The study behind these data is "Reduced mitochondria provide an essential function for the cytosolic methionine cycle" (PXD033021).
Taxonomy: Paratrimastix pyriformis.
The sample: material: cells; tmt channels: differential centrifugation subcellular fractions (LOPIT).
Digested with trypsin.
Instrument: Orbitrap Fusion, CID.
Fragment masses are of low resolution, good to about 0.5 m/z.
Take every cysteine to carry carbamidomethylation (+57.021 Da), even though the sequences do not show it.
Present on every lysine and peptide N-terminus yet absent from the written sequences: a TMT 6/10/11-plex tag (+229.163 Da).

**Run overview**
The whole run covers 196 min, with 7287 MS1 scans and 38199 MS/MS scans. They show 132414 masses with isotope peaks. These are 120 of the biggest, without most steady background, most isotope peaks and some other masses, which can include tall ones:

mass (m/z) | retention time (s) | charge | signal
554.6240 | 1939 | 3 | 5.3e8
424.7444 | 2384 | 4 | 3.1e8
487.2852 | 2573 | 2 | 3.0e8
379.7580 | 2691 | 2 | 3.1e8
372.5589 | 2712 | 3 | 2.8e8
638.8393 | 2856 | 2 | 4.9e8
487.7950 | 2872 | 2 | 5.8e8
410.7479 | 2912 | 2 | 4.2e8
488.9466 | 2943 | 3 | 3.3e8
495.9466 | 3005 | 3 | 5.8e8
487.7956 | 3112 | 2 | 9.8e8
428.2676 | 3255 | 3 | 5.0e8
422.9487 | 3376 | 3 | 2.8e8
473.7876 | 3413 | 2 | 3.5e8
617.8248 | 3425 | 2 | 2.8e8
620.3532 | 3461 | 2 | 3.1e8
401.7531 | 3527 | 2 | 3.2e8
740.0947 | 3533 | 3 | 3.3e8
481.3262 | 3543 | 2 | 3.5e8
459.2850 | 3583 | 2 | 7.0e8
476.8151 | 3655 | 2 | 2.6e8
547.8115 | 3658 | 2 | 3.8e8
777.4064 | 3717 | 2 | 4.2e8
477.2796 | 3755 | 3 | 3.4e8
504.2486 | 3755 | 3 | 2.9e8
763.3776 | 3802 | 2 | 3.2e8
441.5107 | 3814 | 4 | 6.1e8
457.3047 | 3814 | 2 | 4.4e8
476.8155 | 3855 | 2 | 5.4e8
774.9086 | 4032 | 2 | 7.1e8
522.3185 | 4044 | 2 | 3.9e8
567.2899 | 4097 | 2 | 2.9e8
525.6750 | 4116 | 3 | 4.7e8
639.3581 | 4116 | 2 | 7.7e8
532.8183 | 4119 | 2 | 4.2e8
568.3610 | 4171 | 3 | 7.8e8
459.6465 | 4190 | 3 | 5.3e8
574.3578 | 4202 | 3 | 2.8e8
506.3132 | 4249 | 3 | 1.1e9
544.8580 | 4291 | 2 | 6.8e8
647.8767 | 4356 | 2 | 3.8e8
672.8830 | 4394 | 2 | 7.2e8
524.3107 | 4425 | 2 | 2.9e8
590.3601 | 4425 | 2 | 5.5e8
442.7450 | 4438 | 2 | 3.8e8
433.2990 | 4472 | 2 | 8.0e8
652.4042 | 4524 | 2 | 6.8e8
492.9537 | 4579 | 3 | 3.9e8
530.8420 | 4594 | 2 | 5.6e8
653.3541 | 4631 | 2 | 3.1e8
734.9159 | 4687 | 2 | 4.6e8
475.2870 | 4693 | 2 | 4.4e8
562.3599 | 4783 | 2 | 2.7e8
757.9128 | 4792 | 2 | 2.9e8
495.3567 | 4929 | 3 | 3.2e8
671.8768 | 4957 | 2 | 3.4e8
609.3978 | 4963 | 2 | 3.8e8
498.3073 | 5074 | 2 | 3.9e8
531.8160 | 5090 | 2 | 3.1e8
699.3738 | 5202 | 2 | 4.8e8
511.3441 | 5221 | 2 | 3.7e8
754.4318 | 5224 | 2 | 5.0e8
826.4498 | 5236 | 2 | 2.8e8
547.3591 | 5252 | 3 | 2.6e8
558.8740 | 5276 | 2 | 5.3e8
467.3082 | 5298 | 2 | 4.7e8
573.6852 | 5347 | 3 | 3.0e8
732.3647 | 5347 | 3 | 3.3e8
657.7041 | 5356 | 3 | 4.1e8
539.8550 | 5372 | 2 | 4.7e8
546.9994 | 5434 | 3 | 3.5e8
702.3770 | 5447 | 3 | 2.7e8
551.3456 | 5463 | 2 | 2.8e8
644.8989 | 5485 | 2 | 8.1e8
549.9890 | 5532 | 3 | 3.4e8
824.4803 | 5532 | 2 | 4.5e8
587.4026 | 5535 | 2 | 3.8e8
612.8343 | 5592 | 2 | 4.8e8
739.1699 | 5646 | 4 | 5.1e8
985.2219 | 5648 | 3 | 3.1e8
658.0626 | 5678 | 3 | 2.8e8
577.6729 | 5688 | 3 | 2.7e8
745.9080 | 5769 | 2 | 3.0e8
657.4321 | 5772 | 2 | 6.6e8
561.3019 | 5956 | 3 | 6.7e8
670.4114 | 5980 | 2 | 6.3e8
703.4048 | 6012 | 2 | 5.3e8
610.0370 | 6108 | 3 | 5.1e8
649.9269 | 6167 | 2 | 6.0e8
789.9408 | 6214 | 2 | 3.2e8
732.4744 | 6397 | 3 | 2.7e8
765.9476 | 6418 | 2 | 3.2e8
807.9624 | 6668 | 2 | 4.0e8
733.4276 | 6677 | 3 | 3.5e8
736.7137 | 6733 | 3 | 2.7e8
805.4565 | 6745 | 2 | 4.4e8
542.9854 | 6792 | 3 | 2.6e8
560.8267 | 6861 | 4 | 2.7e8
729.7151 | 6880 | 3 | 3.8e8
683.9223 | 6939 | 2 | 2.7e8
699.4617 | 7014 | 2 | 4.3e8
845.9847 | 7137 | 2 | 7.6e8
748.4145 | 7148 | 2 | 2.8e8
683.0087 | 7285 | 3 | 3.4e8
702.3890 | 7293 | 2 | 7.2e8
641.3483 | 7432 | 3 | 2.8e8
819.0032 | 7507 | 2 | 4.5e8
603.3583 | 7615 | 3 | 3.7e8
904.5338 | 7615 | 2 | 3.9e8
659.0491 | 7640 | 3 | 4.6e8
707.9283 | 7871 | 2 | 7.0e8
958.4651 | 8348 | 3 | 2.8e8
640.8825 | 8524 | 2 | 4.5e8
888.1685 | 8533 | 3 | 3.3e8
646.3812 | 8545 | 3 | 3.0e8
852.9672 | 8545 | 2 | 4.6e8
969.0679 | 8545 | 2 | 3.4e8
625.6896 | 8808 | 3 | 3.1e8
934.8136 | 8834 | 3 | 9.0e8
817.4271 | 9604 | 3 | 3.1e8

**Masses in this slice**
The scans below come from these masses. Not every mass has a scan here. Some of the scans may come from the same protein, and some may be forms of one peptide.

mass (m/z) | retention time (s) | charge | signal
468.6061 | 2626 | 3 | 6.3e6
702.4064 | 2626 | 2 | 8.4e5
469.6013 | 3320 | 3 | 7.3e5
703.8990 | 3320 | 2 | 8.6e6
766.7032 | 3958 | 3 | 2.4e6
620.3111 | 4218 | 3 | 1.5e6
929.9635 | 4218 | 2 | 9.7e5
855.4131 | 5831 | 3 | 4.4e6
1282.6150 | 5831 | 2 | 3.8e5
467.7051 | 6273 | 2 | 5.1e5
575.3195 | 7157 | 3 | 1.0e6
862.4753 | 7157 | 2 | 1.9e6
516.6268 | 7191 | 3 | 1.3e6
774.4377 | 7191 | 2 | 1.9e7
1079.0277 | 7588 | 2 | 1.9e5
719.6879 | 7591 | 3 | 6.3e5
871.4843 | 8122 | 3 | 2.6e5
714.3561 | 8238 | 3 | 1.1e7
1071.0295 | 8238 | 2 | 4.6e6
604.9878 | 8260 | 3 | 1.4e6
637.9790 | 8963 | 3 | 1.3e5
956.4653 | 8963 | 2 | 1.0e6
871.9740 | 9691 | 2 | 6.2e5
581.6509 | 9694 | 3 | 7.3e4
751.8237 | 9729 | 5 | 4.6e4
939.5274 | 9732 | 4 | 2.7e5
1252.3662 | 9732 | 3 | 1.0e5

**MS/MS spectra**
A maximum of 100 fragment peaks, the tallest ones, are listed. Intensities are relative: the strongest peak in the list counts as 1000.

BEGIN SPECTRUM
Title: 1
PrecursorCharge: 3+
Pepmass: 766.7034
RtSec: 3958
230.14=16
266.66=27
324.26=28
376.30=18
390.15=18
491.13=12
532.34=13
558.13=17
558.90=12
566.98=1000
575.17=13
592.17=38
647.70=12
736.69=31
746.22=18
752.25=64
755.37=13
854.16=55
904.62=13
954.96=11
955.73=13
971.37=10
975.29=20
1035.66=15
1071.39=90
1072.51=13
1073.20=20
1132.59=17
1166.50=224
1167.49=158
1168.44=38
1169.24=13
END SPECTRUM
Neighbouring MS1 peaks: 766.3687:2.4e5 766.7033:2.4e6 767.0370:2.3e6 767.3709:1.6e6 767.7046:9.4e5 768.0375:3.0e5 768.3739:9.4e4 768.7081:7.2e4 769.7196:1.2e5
Candidate peptides: {"CTTPTTCDPLCDDRK": "high"}
Peaks accounted for: 566.98 -> y7++; 1166.50 -> b8; 1167.49 -> b8 iso1; 854.16 -> y12++; 592.17 -> b3; 324.26 -> y3++; 266.66 -> y2++; 390.15 -> b1; 1132.59 -> y7

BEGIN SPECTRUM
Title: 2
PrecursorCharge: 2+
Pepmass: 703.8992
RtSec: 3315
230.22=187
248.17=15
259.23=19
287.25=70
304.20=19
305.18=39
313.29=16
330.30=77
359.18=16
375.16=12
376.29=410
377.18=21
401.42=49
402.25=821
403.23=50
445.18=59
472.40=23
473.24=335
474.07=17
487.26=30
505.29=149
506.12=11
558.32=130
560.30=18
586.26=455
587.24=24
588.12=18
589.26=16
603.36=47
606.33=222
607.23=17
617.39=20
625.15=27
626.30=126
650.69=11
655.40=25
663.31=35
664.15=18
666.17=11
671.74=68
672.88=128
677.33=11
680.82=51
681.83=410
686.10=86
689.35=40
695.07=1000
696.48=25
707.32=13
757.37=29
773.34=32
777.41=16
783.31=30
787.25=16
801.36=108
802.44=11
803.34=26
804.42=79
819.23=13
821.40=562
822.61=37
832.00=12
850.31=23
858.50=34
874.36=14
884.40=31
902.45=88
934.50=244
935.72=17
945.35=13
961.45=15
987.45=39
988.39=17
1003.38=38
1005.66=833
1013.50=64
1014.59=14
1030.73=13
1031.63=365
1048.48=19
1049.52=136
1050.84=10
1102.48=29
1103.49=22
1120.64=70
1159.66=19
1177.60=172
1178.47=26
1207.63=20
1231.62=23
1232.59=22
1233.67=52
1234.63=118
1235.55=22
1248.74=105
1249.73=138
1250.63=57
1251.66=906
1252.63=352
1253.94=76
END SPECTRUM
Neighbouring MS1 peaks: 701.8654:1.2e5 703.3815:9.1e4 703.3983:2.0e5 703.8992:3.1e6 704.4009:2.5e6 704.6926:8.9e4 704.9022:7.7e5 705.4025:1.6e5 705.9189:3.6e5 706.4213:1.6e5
Candidate peptides: {"GDAINTTEK": "high"}
Peaks accounted for: 695.07 -> p-H2O++; 1005.66 -> y7; 402.25 -> b2; 821.40 -> y5; 586.26 -> b4; 376.29 -> y1; 1031.63 -> b8; 473.24 -> b3; 934.50 -> y6; 606.33 -> y3; 505.29 -> y2; 558.32 -> a4; 801.36 -> b6; 902.45 -> b7; 804.42 -> y5-NH3; 1120.64 -> y8; 287.25 -> b1; 1013.50 -> b8-H2O; 445.18 -> a3; 403.23 -> b2 iso1; 689.35 -> y4-H2O; 987.45 -> y7-H2O; 884.40 -> b7-H2O; 487.26 -> y2-H2O; 783.31 -> b6-H2O; 1102.48 -> y8-H2O; 803.34 -> y5-H2O; 587.24 -> b4 iso1; 377.18 -> y1 iso1; 607.23 -> y3 iso1; 474.07 -> b3 iso1; 988.39 -> y7-H2O iso1; 1014.59 -> b8-H2O iso1; 802.44 -> b6 iso1; 506.12 -> y2 iso1

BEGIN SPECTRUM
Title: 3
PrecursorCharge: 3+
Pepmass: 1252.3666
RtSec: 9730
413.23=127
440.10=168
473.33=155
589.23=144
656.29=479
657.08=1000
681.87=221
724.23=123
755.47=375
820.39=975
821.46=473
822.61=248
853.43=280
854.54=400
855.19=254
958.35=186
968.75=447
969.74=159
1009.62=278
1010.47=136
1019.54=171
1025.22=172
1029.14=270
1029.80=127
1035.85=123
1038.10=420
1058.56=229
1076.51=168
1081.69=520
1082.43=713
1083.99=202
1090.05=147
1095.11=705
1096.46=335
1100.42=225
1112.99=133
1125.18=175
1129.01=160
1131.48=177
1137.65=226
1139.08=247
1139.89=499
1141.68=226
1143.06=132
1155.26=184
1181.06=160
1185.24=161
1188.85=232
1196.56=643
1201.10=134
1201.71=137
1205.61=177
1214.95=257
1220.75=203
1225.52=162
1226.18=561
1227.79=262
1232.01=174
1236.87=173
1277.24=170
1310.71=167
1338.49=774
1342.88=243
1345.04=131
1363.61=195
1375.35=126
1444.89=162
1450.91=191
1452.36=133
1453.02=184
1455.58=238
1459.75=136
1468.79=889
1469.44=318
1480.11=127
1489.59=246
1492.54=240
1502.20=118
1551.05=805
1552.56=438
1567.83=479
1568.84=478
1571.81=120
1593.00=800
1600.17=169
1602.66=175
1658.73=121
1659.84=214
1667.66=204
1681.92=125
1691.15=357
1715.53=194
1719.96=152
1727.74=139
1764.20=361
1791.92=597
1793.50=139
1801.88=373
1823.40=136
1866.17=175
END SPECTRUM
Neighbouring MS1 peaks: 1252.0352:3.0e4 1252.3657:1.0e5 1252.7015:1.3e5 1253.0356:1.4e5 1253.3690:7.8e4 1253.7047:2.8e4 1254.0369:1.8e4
Candidate peptides: {"PITDVVNIGIGGSDLGPVMVTEALKPYSGQIR": "high"}
Peaks accounted for: 820.39 -> y7; 1468.79 -> b25++; 1082.43 -> b20++; 1095.11 -> y18++; 1081.69 -> b8; 1567.83 -> b14; 656.29 -> b4; 1568.84 -> b14 iso1; 821.46 -> y7 iso1; 968.75 -> b7; 1038.10 -> y17++; 854.54 -> b6; 755.47 -> b5; 1691.15 -> y13; 1009.62 -> y16++; 1188.85 -> b22-H2O++; 1453.02 -> b13; 969.74 -> b7 iso1; 473.33 -> y4; 1719.96 -> b16-H2O; 1658.73 -> y30++

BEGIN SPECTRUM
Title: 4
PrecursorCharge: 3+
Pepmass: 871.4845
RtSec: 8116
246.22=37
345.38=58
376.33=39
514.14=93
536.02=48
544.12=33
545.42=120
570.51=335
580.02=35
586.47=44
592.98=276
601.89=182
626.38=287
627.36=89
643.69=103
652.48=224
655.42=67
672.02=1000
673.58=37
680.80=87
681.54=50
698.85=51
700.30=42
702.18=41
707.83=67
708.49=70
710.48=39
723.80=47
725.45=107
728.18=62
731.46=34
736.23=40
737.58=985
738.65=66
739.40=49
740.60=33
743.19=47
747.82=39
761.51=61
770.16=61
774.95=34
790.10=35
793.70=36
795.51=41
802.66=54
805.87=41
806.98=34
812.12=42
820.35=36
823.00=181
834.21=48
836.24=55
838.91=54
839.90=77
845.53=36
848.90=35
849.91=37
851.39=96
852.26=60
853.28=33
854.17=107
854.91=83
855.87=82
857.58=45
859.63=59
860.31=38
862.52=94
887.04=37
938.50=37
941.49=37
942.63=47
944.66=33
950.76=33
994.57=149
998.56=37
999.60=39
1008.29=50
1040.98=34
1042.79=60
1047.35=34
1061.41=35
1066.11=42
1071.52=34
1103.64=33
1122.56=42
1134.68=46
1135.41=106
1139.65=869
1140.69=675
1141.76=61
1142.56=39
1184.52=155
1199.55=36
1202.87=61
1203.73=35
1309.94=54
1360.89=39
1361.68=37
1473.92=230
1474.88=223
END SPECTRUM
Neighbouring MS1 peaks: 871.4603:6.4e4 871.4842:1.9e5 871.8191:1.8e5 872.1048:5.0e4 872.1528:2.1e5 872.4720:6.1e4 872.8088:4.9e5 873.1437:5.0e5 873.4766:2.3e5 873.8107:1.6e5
Candidate peptides: {"GVTVTDADTITGIPTSEVPALVAR": "high"}
Peaks accounted for: 672.02 -> b12-H2O++; 737.58 -> b13++; 1139.65 -> y11; 1140.69 -> y11 iso1; 570.51 -> y11++; 626.38 -> y6; 1473.92 -> b13; 652.48 -> b11++; 1474.88 -> b13 iso1; 601.89 -> b10++; 1184.52 -> b22++ or b10-H2O; 545.42 -> b9++; 725.45 -> y7; 627.36 -> y6 iso1; 680.80 -> b12++; 655.42 -> y13++; 586.47 -> b4; 941.49 -> y9; 246.22 -> y2; 1071.52 -> b9-H2O

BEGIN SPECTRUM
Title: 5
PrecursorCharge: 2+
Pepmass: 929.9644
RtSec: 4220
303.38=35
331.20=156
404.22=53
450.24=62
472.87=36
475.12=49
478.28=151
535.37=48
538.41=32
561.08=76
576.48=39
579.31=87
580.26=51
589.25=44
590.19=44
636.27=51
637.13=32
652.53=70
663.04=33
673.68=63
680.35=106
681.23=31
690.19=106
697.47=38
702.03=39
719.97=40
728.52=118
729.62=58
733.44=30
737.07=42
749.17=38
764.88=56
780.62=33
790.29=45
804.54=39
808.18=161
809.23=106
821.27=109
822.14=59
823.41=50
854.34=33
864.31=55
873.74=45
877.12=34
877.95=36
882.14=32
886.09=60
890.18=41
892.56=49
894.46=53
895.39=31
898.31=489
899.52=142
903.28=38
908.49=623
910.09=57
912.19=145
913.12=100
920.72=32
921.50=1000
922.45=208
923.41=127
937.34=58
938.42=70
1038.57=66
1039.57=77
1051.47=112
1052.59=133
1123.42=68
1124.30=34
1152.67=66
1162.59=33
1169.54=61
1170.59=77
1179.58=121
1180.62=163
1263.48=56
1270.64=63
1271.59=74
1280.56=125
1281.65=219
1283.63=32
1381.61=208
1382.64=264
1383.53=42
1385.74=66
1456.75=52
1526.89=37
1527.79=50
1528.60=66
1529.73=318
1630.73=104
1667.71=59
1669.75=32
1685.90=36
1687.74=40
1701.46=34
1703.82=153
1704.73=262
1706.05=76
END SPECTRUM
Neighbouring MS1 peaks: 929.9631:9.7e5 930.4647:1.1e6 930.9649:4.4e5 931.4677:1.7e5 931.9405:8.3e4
Candidate peptides: {"TFTTQETMTNAASAR": "high"}
Peaks accounted for: 922.45 -> y9; 1381.61 -> y13; 331.20 -> b1; 478.28 -> b2; 923.41 -> y9 iso1; 1280.56 -> y12; 1179.58 -> y11; 1051.47 -> y10; 821.27 -> y8; 690.19 -> y7; 680.35 -> b4; 579.31 -> b3; 1528.60 -> y14; 1038.57 -> b7; 1270.64 -> b9; 450.24 -> a2; 1169.54 -> b8; 1667.71 -> b14-NH3; 822.14 -> y8 iso1; 764.88 -> y14++; 1263.48 -> y12-NH3; 404.22 -> y4; 475.12 -> y5; 589.25 -> y6; 1162.59 -> y11-NH3; 681.23 -> b4 iso1

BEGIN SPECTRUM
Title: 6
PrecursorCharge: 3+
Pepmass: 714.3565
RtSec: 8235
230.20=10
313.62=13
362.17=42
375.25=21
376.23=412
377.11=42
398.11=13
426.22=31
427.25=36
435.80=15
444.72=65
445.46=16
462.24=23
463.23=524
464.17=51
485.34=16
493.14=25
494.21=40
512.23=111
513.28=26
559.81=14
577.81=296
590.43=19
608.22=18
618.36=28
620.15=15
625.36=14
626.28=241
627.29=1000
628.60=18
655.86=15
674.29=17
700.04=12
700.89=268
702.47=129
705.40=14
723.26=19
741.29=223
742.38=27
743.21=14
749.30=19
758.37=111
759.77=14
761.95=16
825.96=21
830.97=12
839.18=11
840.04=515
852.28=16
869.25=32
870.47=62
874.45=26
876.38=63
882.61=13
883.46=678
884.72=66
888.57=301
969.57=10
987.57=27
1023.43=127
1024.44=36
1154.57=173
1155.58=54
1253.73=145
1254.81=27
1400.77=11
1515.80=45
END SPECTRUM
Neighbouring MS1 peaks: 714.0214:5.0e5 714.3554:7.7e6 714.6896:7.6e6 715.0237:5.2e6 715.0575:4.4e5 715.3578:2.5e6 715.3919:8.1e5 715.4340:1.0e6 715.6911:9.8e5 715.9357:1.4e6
Candidate peptides: {"LDSESDFMVFDYSK": "high"}
Peaks accounted for: 627.29 -> b9++; 883.46 -> b13++; 463.23 -> y2; 840.04 -> b12++; 376.23 -> y1; 888.57 -> y5; 577.81 -> b8++; 700.89 -> b10++; 626.28 -> y3; 741.29 -> y4; 1154.57 -> b8; 1253.73 -> b9; 1023.43 -> b7; 758.37 -> b11++; 512.23 -> b7++; 444.72 -> y5++; 876.38 -> b6; 870.47 -> y5-H2O; 1155.58 -> b8 iso1; 464.17 -> y2 iso1; 1515.80 -> b11; 377.11 -> y1 iso1; 494.21 -> y6++; 1024.44 -> b7 iso1; 618.36 -> b9-H2O++; 742.38 -> y4 iso1; 987.57 -> y6; 1254.81 -> b9 iso1; 874.45 -> b13-H2O++

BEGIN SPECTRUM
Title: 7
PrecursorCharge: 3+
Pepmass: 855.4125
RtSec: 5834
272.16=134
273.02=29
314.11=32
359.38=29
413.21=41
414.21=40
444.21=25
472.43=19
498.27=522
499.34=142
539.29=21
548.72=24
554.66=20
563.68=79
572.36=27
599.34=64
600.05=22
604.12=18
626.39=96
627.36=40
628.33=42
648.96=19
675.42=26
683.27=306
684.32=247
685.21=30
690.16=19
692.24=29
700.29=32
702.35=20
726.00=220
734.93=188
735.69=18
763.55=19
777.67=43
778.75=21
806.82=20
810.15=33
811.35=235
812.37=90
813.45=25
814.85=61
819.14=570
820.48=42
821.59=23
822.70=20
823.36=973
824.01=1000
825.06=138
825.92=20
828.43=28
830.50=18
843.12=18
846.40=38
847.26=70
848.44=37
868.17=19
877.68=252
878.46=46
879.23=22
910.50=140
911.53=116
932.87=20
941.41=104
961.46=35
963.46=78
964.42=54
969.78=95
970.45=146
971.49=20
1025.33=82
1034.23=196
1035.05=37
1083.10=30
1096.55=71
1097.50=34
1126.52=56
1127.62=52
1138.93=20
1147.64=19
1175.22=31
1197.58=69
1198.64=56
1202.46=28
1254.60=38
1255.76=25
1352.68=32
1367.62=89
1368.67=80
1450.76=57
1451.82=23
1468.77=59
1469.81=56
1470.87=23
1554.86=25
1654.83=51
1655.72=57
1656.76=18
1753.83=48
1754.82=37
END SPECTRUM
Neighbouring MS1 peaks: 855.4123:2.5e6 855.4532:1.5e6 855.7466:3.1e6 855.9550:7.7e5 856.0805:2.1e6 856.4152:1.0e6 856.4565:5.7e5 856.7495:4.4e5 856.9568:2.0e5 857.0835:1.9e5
Candidate peptides: {"SNSGDSADYQLTWVQGQPEPR": "high"}
Peaks accounted for: 819.14 -> b13-H2O++; 498.27 -> y4; 683.27 -> y6; 877.68 -> b14++; 811.35 -> y7; 726.00 -> b12-H2O++; 1034.23 -> b17++; 734.93 -> b12++; 970.45 -> b16++; 499.34 -> y4 iso1; 910.50 -> y8; 272.16 -> y2; 941.41 -> b15++; 626.39 -> y5; 812.37 -> y7 iso1; 1367.62 -> b11; 1025.33 -> b17-H2O++ or b17-NH3++; 1368.67 -> b11 iso1; 963.46 -> b8; 1096.55 -> y9; 1197.58 -> y10; 599.34 -> y10++; 1468.77 -> b12; 1655.72 -> b13 iso1; 1469.81 -> b12 iso1; 1198.64 -> y10 iso1; 1126.52 -> b9; 964.42 -> b8 iso1; 1654.83 -> b13; 1753.83 -> b14; 413.21 -> b2-H2O; 627.36 -> y5 iso1; 1254.60 -> b10; 1754.82 -> b14 iso1; 1097.50 -> y9 iso1; 1255.76 -> b10 iso1

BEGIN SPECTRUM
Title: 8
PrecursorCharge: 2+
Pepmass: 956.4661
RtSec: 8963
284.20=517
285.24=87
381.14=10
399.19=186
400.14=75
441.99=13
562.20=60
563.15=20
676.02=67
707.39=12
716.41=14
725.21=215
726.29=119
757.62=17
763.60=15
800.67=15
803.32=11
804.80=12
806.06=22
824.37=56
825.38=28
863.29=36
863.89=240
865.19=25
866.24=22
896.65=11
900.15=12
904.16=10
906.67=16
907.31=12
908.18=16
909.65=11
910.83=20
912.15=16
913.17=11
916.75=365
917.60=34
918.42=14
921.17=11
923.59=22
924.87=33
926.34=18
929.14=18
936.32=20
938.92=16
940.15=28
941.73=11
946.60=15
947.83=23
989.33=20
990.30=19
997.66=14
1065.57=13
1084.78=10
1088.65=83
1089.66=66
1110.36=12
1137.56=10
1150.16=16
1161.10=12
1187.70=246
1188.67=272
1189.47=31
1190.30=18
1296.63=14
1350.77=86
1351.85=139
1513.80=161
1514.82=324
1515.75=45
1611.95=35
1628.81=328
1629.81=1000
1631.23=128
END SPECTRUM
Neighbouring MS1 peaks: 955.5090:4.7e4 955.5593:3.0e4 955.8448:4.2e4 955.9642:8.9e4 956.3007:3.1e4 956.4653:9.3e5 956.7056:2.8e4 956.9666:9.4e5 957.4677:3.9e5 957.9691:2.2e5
Candidate peptides: {"IEEDSWVVYYDPPA": "high"}
Peaks accounted for: 284.20 -> y3; 1628.81 -> b11; 1187.70 -> b8; 725.21 -> y6; 399.19 -> y4; 1513.80 -> b10; 726.29 -> y6 iso1; 1350.77 -> b9; 1088.65 -> b7; 1089.66 -> b7 iso1; 562.20 -> y5; 824.37 -> y7; 825.38 -> y7 iso1; 923.59 -> y8; 563.15 -> y5 iso1

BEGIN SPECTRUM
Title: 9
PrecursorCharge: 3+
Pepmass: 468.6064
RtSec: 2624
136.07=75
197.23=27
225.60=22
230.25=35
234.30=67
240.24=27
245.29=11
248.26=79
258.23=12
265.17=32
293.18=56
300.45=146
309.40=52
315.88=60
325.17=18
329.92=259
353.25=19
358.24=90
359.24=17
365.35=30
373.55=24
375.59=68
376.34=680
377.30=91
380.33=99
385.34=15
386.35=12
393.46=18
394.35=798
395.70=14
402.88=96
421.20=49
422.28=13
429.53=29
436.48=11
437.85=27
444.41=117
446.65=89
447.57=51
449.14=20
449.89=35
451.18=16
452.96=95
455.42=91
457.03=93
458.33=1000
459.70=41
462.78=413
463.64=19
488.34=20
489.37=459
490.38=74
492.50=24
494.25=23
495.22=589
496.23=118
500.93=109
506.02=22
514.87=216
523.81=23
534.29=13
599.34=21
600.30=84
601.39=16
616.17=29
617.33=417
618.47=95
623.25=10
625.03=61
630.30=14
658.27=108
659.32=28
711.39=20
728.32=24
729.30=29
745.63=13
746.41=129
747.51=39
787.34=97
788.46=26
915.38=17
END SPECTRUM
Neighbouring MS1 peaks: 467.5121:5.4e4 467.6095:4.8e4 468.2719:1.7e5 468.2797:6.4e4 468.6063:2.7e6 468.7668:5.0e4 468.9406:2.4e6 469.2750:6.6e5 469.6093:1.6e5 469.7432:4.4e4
Candidate peptides: {"QHYEQIK": "high"}
Peaks accounted for: 458.33 -> b5++; 394.35 -> b4++; 376.34 -> y1; 495.22 -> b2; 489.37 -> y2; 617.33 -> y3; 462.78 -> p-H2O+++; 329.92 -> b3++; 514.87 -> b6++ or y6-H2O++; 746.41 -> y4; 496.23 -> b2 iso1; 658.27 -> b3; 787.34 -> b4; 618.47 -> y3 iso1; 377.30 -> y1 iso1; 455.42 -> y5++; 358.24 -> b1 or y1-H2O; 600.30 -> y3-NH3; 136.07 -> immonium Y; 490.38 -> y2 iso1; 747.51 -> y4 iso1; 659.32 -> b3 iso1; 788.46 -> b4 iso1; 523.81 -> y6++; 599.34 -> y3-H2O; 915.38 -> b5; 601.39 -> y3-NH3 iso1

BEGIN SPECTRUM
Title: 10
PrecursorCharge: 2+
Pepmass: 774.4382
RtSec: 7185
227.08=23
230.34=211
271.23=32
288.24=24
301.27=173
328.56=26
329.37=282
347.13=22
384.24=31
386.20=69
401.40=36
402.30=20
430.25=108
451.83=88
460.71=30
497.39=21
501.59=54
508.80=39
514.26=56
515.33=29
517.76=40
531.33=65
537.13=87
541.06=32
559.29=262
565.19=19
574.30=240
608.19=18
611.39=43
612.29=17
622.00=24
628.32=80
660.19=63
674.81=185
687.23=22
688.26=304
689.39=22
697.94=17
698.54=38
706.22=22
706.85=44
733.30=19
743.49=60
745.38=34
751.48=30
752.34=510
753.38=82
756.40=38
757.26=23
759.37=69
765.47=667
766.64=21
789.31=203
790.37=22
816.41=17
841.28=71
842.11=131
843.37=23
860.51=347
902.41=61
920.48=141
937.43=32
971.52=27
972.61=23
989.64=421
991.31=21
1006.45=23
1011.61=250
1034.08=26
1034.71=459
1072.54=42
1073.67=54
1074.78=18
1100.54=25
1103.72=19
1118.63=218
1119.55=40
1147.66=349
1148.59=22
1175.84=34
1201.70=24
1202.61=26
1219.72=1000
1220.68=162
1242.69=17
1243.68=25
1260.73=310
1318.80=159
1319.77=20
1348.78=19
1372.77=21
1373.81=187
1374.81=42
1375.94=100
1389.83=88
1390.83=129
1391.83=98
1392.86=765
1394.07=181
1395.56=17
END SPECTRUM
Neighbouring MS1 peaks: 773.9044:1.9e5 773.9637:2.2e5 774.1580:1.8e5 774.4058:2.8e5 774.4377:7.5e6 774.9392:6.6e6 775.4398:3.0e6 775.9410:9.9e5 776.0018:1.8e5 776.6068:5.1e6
Candidate peptides: {"VTEETMNLLLR": "high"}
Peaks accounted for: 1219.72 -> y10; 765.47 -> p-H2O++; 1034.71 -> b7; 989.64 -> y8; 1147.66 -> b8; 860.51 -> y7; 1260.73 -> b9; 688.26 -> b4; 329.37 -> b1; 559.29 -> b3; 1118.63 -> y9; 1373.81 -> b10; 301.27 -> a1; 1220.68 -> y10 iso1; 920.48 -> b6; 430.25 -> b2; 628.32 -> y5; 531.33 -> a3; 902.41 -> b6-H2O; 611.39 -> y5-NH3; 1374.81 -> b10 iso1; 1119.55 -> y9 iso1; 401.40 -> y3; 271.23 -> y2-NH3; 384.24 -> y3-NH3; 971.52 -> y8-H2O; 1202.61 -> y10-NH3; 1100.54 -> y9-H2O; 1243.68 -> b9-NH3; 1201.70 -> y10-H2O; 288.24 -> y2; 689.39 -> b4 iso1; 1148.59 -> b8 iso1; 497.39 -> y4-NH3; 1242.69 -> b9-H2O; 612.29 -> y5-NH3 iso1

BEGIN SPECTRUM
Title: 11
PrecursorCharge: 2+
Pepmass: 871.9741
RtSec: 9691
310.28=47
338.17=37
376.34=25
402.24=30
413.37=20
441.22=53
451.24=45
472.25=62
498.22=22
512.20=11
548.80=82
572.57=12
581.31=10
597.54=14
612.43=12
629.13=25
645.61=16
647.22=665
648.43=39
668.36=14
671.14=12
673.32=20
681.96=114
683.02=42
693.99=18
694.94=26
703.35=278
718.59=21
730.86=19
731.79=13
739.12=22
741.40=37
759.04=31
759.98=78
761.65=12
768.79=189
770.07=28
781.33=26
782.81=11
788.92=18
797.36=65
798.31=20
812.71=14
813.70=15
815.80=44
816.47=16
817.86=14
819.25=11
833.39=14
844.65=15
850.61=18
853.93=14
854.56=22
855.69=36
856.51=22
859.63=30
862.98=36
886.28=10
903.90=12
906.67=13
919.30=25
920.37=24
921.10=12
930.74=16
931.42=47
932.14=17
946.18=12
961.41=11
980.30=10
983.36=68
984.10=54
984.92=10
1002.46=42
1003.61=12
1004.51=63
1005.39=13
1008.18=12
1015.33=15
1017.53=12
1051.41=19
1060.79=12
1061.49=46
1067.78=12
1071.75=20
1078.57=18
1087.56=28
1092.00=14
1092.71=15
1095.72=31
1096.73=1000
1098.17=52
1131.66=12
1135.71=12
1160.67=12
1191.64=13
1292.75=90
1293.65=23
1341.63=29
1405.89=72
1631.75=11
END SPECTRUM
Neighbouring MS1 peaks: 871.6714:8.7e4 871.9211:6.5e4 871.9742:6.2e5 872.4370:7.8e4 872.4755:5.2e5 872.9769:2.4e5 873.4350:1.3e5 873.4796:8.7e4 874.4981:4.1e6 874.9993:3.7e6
Candidate peptides: {"TAPLEQNIPVLMGM": "high"}
Peaks accounted for: 1096.73 -> b8; 647.22 -> y6; 1292.75 -> b10; 1405.89 -> b11; 983.36 -> b7; 451.24 -> y4; 1002.46 -> y9; 338.17 -> y3; 741.40 -> b5; 862.98 -> p-H2O++; 402.24 -> b2; 1341.63 -> y12; 1293.65 -> b10 iso1; 1003.61 -> y9 iso1

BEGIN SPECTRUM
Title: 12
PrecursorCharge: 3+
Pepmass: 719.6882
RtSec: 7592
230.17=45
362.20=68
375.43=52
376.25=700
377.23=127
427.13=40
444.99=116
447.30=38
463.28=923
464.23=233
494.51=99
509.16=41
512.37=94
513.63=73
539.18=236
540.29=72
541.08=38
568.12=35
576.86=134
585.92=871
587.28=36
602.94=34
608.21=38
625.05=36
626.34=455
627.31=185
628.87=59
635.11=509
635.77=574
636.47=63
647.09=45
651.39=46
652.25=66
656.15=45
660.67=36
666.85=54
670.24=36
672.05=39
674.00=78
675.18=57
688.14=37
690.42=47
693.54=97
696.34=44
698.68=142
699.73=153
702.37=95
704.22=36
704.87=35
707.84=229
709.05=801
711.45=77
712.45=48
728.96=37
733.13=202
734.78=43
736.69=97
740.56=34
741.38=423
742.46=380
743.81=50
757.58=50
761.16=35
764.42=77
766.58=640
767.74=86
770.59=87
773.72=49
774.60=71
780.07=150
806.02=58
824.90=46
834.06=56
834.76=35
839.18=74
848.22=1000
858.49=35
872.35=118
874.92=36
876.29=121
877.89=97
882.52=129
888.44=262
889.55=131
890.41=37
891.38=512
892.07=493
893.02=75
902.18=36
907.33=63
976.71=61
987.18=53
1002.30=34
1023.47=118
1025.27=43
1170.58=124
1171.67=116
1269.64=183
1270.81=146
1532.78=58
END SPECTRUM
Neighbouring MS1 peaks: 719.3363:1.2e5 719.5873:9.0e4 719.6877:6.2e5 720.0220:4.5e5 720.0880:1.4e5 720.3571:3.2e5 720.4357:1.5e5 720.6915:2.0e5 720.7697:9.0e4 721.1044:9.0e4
Relative to scan 6, this peptide measures about 16.00 Da heavier. The peaks in common include that scan's b7++, y1, y2, y3, y4, y5, y5++ and y6++. Shifted by that mass, divided by the ion's charge: that scan's b8 to 1170.58, b8++ to 585.92, b9 to 1269.64, b9++ to 635.77, b10++ to 709.05.
Candidate peptides: {"LDSESDFM[+15.9949]VFDYSK": "high"}
Peaks accounted for: 848.22 -> b12++; 463.28 -> y2; 585.92 -> b8++; 709.05 -> b10++; 376.25 -> y1; 766.58 -> b11++; 635.77 -> b9++; 891.38 -> b13++; 626.34 -> y3; 741.38 -> y4; 888.44 -> y5; 464.23 -> y2 iso1; 627.31 -> y3 iso1; 1269.64 -> b9; 699.73 -> b10-H2O++; 1270.81 -> b9 iso1; 698.68 -> y9++; 576.86 -> b8-H2O++; 889.55 -> y5 iso1; 882.52 -> b13-H2O++; 377.23 -> y1 iso1; 1170.58 -> b8; 876.29 -> b6; 1023.47 -> b7; 444.99 -> y5++; 494.51 -> y6++; 512.37 -> b7++

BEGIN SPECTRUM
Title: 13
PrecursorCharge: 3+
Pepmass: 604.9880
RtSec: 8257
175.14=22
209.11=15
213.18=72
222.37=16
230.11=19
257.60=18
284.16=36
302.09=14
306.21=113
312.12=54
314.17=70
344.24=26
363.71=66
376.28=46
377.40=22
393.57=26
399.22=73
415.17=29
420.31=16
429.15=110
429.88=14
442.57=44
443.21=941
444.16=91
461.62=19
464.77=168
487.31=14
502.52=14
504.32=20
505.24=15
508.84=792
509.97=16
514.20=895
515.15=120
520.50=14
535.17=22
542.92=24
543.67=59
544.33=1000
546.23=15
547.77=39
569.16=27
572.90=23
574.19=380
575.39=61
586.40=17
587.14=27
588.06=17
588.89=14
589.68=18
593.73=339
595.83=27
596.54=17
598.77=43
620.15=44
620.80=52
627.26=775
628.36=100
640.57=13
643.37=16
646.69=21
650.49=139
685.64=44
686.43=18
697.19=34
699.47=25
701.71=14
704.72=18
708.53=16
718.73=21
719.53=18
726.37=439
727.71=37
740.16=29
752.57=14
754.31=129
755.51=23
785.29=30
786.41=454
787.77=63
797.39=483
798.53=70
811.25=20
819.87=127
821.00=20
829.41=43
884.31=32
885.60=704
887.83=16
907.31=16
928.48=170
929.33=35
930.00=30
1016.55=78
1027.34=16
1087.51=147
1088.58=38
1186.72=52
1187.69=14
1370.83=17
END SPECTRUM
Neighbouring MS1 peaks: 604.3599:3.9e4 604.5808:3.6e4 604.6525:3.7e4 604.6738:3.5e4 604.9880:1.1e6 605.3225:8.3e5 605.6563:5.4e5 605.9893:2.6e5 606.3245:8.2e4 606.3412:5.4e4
Candidate peptides: {"NVMPDVMAVLAHMR": "high"}
Peaks accounted for: 544.33 -> b8++; 443.21 -> y3 or b2; 514.20 -> y4; 508.84 -> b7++; 627.26 -> y5; 885.60 -> b6; 797.39 -> y7; 786.41 -> b5; 726.37 -> y6; 574.19 -> b3; 593.73 -> b9++; 928.48 -> y8; 464.77 -> y8++; 1087.51 -> b8; 650.49 -> b10++; 754.31 -> b12++; 819.87 -> b13++; 515.15 -> y4 iso1; 306.21 -> y2; 628.36 -> y5 iso1; 1016.55 -> b7; 399.22 -> y7++; 798.53 -> y7 iso1; 314.17 -> y5++; 363.71 -> y6++; 575.39 -> b3 iso1; 1186.72 -> b9; 1088.58 -> b8 iso1; 929.33 -> y8 iso1; 415.17 -> a2; 344.24 -> b1; 175.14 -> y1; 1187.69 -> b9 iso1

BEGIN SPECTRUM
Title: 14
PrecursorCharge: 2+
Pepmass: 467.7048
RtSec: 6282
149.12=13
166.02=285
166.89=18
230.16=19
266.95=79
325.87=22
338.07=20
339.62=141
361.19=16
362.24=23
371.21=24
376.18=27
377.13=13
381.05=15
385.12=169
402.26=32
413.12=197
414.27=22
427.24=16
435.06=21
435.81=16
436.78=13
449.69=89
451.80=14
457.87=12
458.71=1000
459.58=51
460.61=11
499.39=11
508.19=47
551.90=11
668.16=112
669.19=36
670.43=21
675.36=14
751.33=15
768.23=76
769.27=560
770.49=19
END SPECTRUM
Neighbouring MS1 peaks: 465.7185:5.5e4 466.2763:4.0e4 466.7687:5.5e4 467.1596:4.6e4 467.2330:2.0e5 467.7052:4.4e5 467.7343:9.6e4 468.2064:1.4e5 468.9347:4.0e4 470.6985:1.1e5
Candidate peptides: no reliable match

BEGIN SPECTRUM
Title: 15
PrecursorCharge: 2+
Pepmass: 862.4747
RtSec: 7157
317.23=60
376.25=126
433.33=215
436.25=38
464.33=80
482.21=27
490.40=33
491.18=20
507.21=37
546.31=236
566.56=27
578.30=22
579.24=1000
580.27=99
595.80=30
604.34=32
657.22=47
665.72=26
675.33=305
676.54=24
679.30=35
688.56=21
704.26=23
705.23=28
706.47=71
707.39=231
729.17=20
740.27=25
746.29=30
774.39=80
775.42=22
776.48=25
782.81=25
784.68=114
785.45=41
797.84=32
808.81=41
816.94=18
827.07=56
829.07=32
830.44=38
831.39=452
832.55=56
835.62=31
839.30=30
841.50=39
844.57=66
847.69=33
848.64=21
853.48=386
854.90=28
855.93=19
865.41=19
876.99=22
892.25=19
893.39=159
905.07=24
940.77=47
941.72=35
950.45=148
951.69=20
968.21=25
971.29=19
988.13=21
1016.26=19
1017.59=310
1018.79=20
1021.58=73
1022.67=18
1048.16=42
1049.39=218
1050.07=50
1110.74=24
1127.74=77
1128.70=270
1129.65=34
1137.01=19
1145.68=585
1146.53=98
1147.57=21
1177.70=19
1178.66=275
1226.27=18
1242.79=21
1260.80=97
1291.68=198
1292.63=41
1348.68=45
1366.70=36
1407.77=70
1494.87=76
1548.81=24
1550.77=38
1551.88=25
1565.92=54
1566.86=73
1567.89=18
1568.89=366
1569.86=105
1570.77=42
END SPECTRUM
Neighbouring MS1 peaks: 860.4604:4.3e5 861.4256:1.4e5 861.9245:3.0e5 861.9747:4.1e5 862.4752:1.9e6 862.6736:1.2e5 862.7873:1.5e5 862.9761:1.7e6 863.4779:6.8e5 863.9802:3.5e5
Candidate peptides: {"SFDQWGVELGK": "high"}
Peaks accounted for: 579.24 -> b3; 1145.68 -> y8; 831.39 -> y6; 853.48 -> p-H2O++; 1017.59 -> y7; 675.33 -> y4; 1178.66 -> b8; 1128.70 -> y8-NH3; 546.31 -> y3; 707.39 -> b4; 1049.39 -> b7; 433.33 -> y2; 1291.68 -> b9; 893.39 -> b5; 950.45 -> b6; 376.25 -> y1; 580.27 -> b3 iso1; 1146.53 -> y8 iso1; 1260.80 -> y9; 464.33 -> b2; 774.39 -> y5; 1127.74 -> y8-H2O; 1407.77 -> y10; 317.23 -> b1; 832.55 -> y6 iso1; 1348.68 -> b10; 1292.63 -> b9 iso1; 436.25 -> a2; 679.30 -> a4; 1129.65 -> y8-NH3 iso1; 775.42 -> y5 iso1; 1242.79 -> y9-H2O

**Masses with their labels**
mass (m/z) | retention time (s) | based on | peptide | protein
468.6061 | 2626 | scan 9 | QHYEQIK | GPI
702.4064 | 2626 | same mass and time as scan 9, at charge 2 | QHYEQIK | GPI
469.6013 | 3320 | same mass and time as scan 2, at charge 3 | GDAINTTEK | GPI
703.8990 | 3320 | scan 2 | GDAINTTEK | GPI
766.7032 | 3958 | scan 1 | CTTPTTCDPLCDDRK | Cathepsin B (A0ABQ8UDW1)
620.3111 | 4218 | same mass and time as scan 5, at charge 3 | TFTTQETMTNAASAR | GPI
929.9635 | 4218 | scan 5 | TFTTQETMTNAASAR | GPI
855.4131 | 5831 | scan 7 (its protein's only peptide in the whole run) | SNSGDSADYQLTWVQGQPEPR | DExH-box ATP-dependent RNA helicase DExH5 (A0ABQ8UQR5) (rests on one peptide)
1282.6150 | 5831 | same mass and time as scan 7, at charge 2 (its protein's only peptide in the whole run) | SNSGDSADYQLTWVQGQPEPR | DExH-box ATP-dependent RNA helicase DExH5 (A0ABQ8UQR5) (rests on one peptide)
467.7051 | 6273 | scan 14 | not assigned | -
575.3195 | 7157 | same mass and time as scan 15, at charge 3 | SFDQWGVELGK | GPI
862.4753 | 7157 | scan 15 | SFDQWGVELGK | GPI
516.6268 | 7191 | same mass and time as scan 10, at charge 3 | VTEETMNLLLR | GPI
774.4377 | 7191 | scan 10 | VTEETMNLLLR | GPI
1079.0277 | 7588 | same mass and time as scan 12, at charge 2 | LDSESDFM[+15.9949]VFDYSK | GPI
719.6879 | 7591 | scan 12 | LDSESDFM[+15.9949]VFDYSK | GPI
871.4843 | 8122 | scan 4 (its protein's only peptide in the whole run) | GVTVTDADTITGIPTSEVPALVAR | Light-harvesting LHII (A0ABQ8U5T8) (rests on one peptide)
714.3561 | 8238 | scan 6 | LDSESDFMVFDYSK | GPI
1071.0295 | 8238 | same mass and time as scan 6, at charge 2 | LDSESDFMVFDYSK | GPI
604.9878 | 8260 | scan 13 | NVMPDVMAVLAHMR | GPI
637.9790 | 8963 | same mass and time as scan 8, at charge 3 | IEEDSWVVYYDPPA | Cathepsin B (A0ABQ8UDW1)
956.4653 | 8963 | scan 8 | IEEDSWVVYYDPPA | Cathepsin B (A0ABQ8UDW1)
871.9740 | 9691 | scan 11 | TAPLEQNIPVLMGM | GPI
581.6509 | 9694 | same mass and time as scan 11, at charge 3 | TAPLEQNIPVLMGM | GPI
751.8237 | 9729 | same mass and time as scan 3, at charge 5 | PITDVVNIGIGGSDLGPVMVTEALKPYSGQIR | GPI
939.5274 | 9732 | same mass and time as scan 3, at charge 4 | PITDVVNIGIGGSDLGPVMVTEALKPYSGQIR | GPI
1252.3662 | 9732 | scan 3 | PITDVVNIGIGGSDLGPVMVTEALKPYSGQIR | GPI

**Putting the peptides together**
- Scans 1 and 8: 2 peptides of Cathepsin B (PAPYR_7040, A0ABQ8UDW1). These scans cover residues 1021-1035 and 1159-1172 of its 1652 residues.
- Scans 2, 3, 5, 6, 9, 10, 11, 12, 13 and 15: 9 peptides of Glucose-6-phosphate isomerase (GPI, A0SNW8). These scans cover residues 8-14, 36-49, 52-62, 79-87, 109-122, 140-171, 203-217, 300-313 and 499-509 of its 548 residues.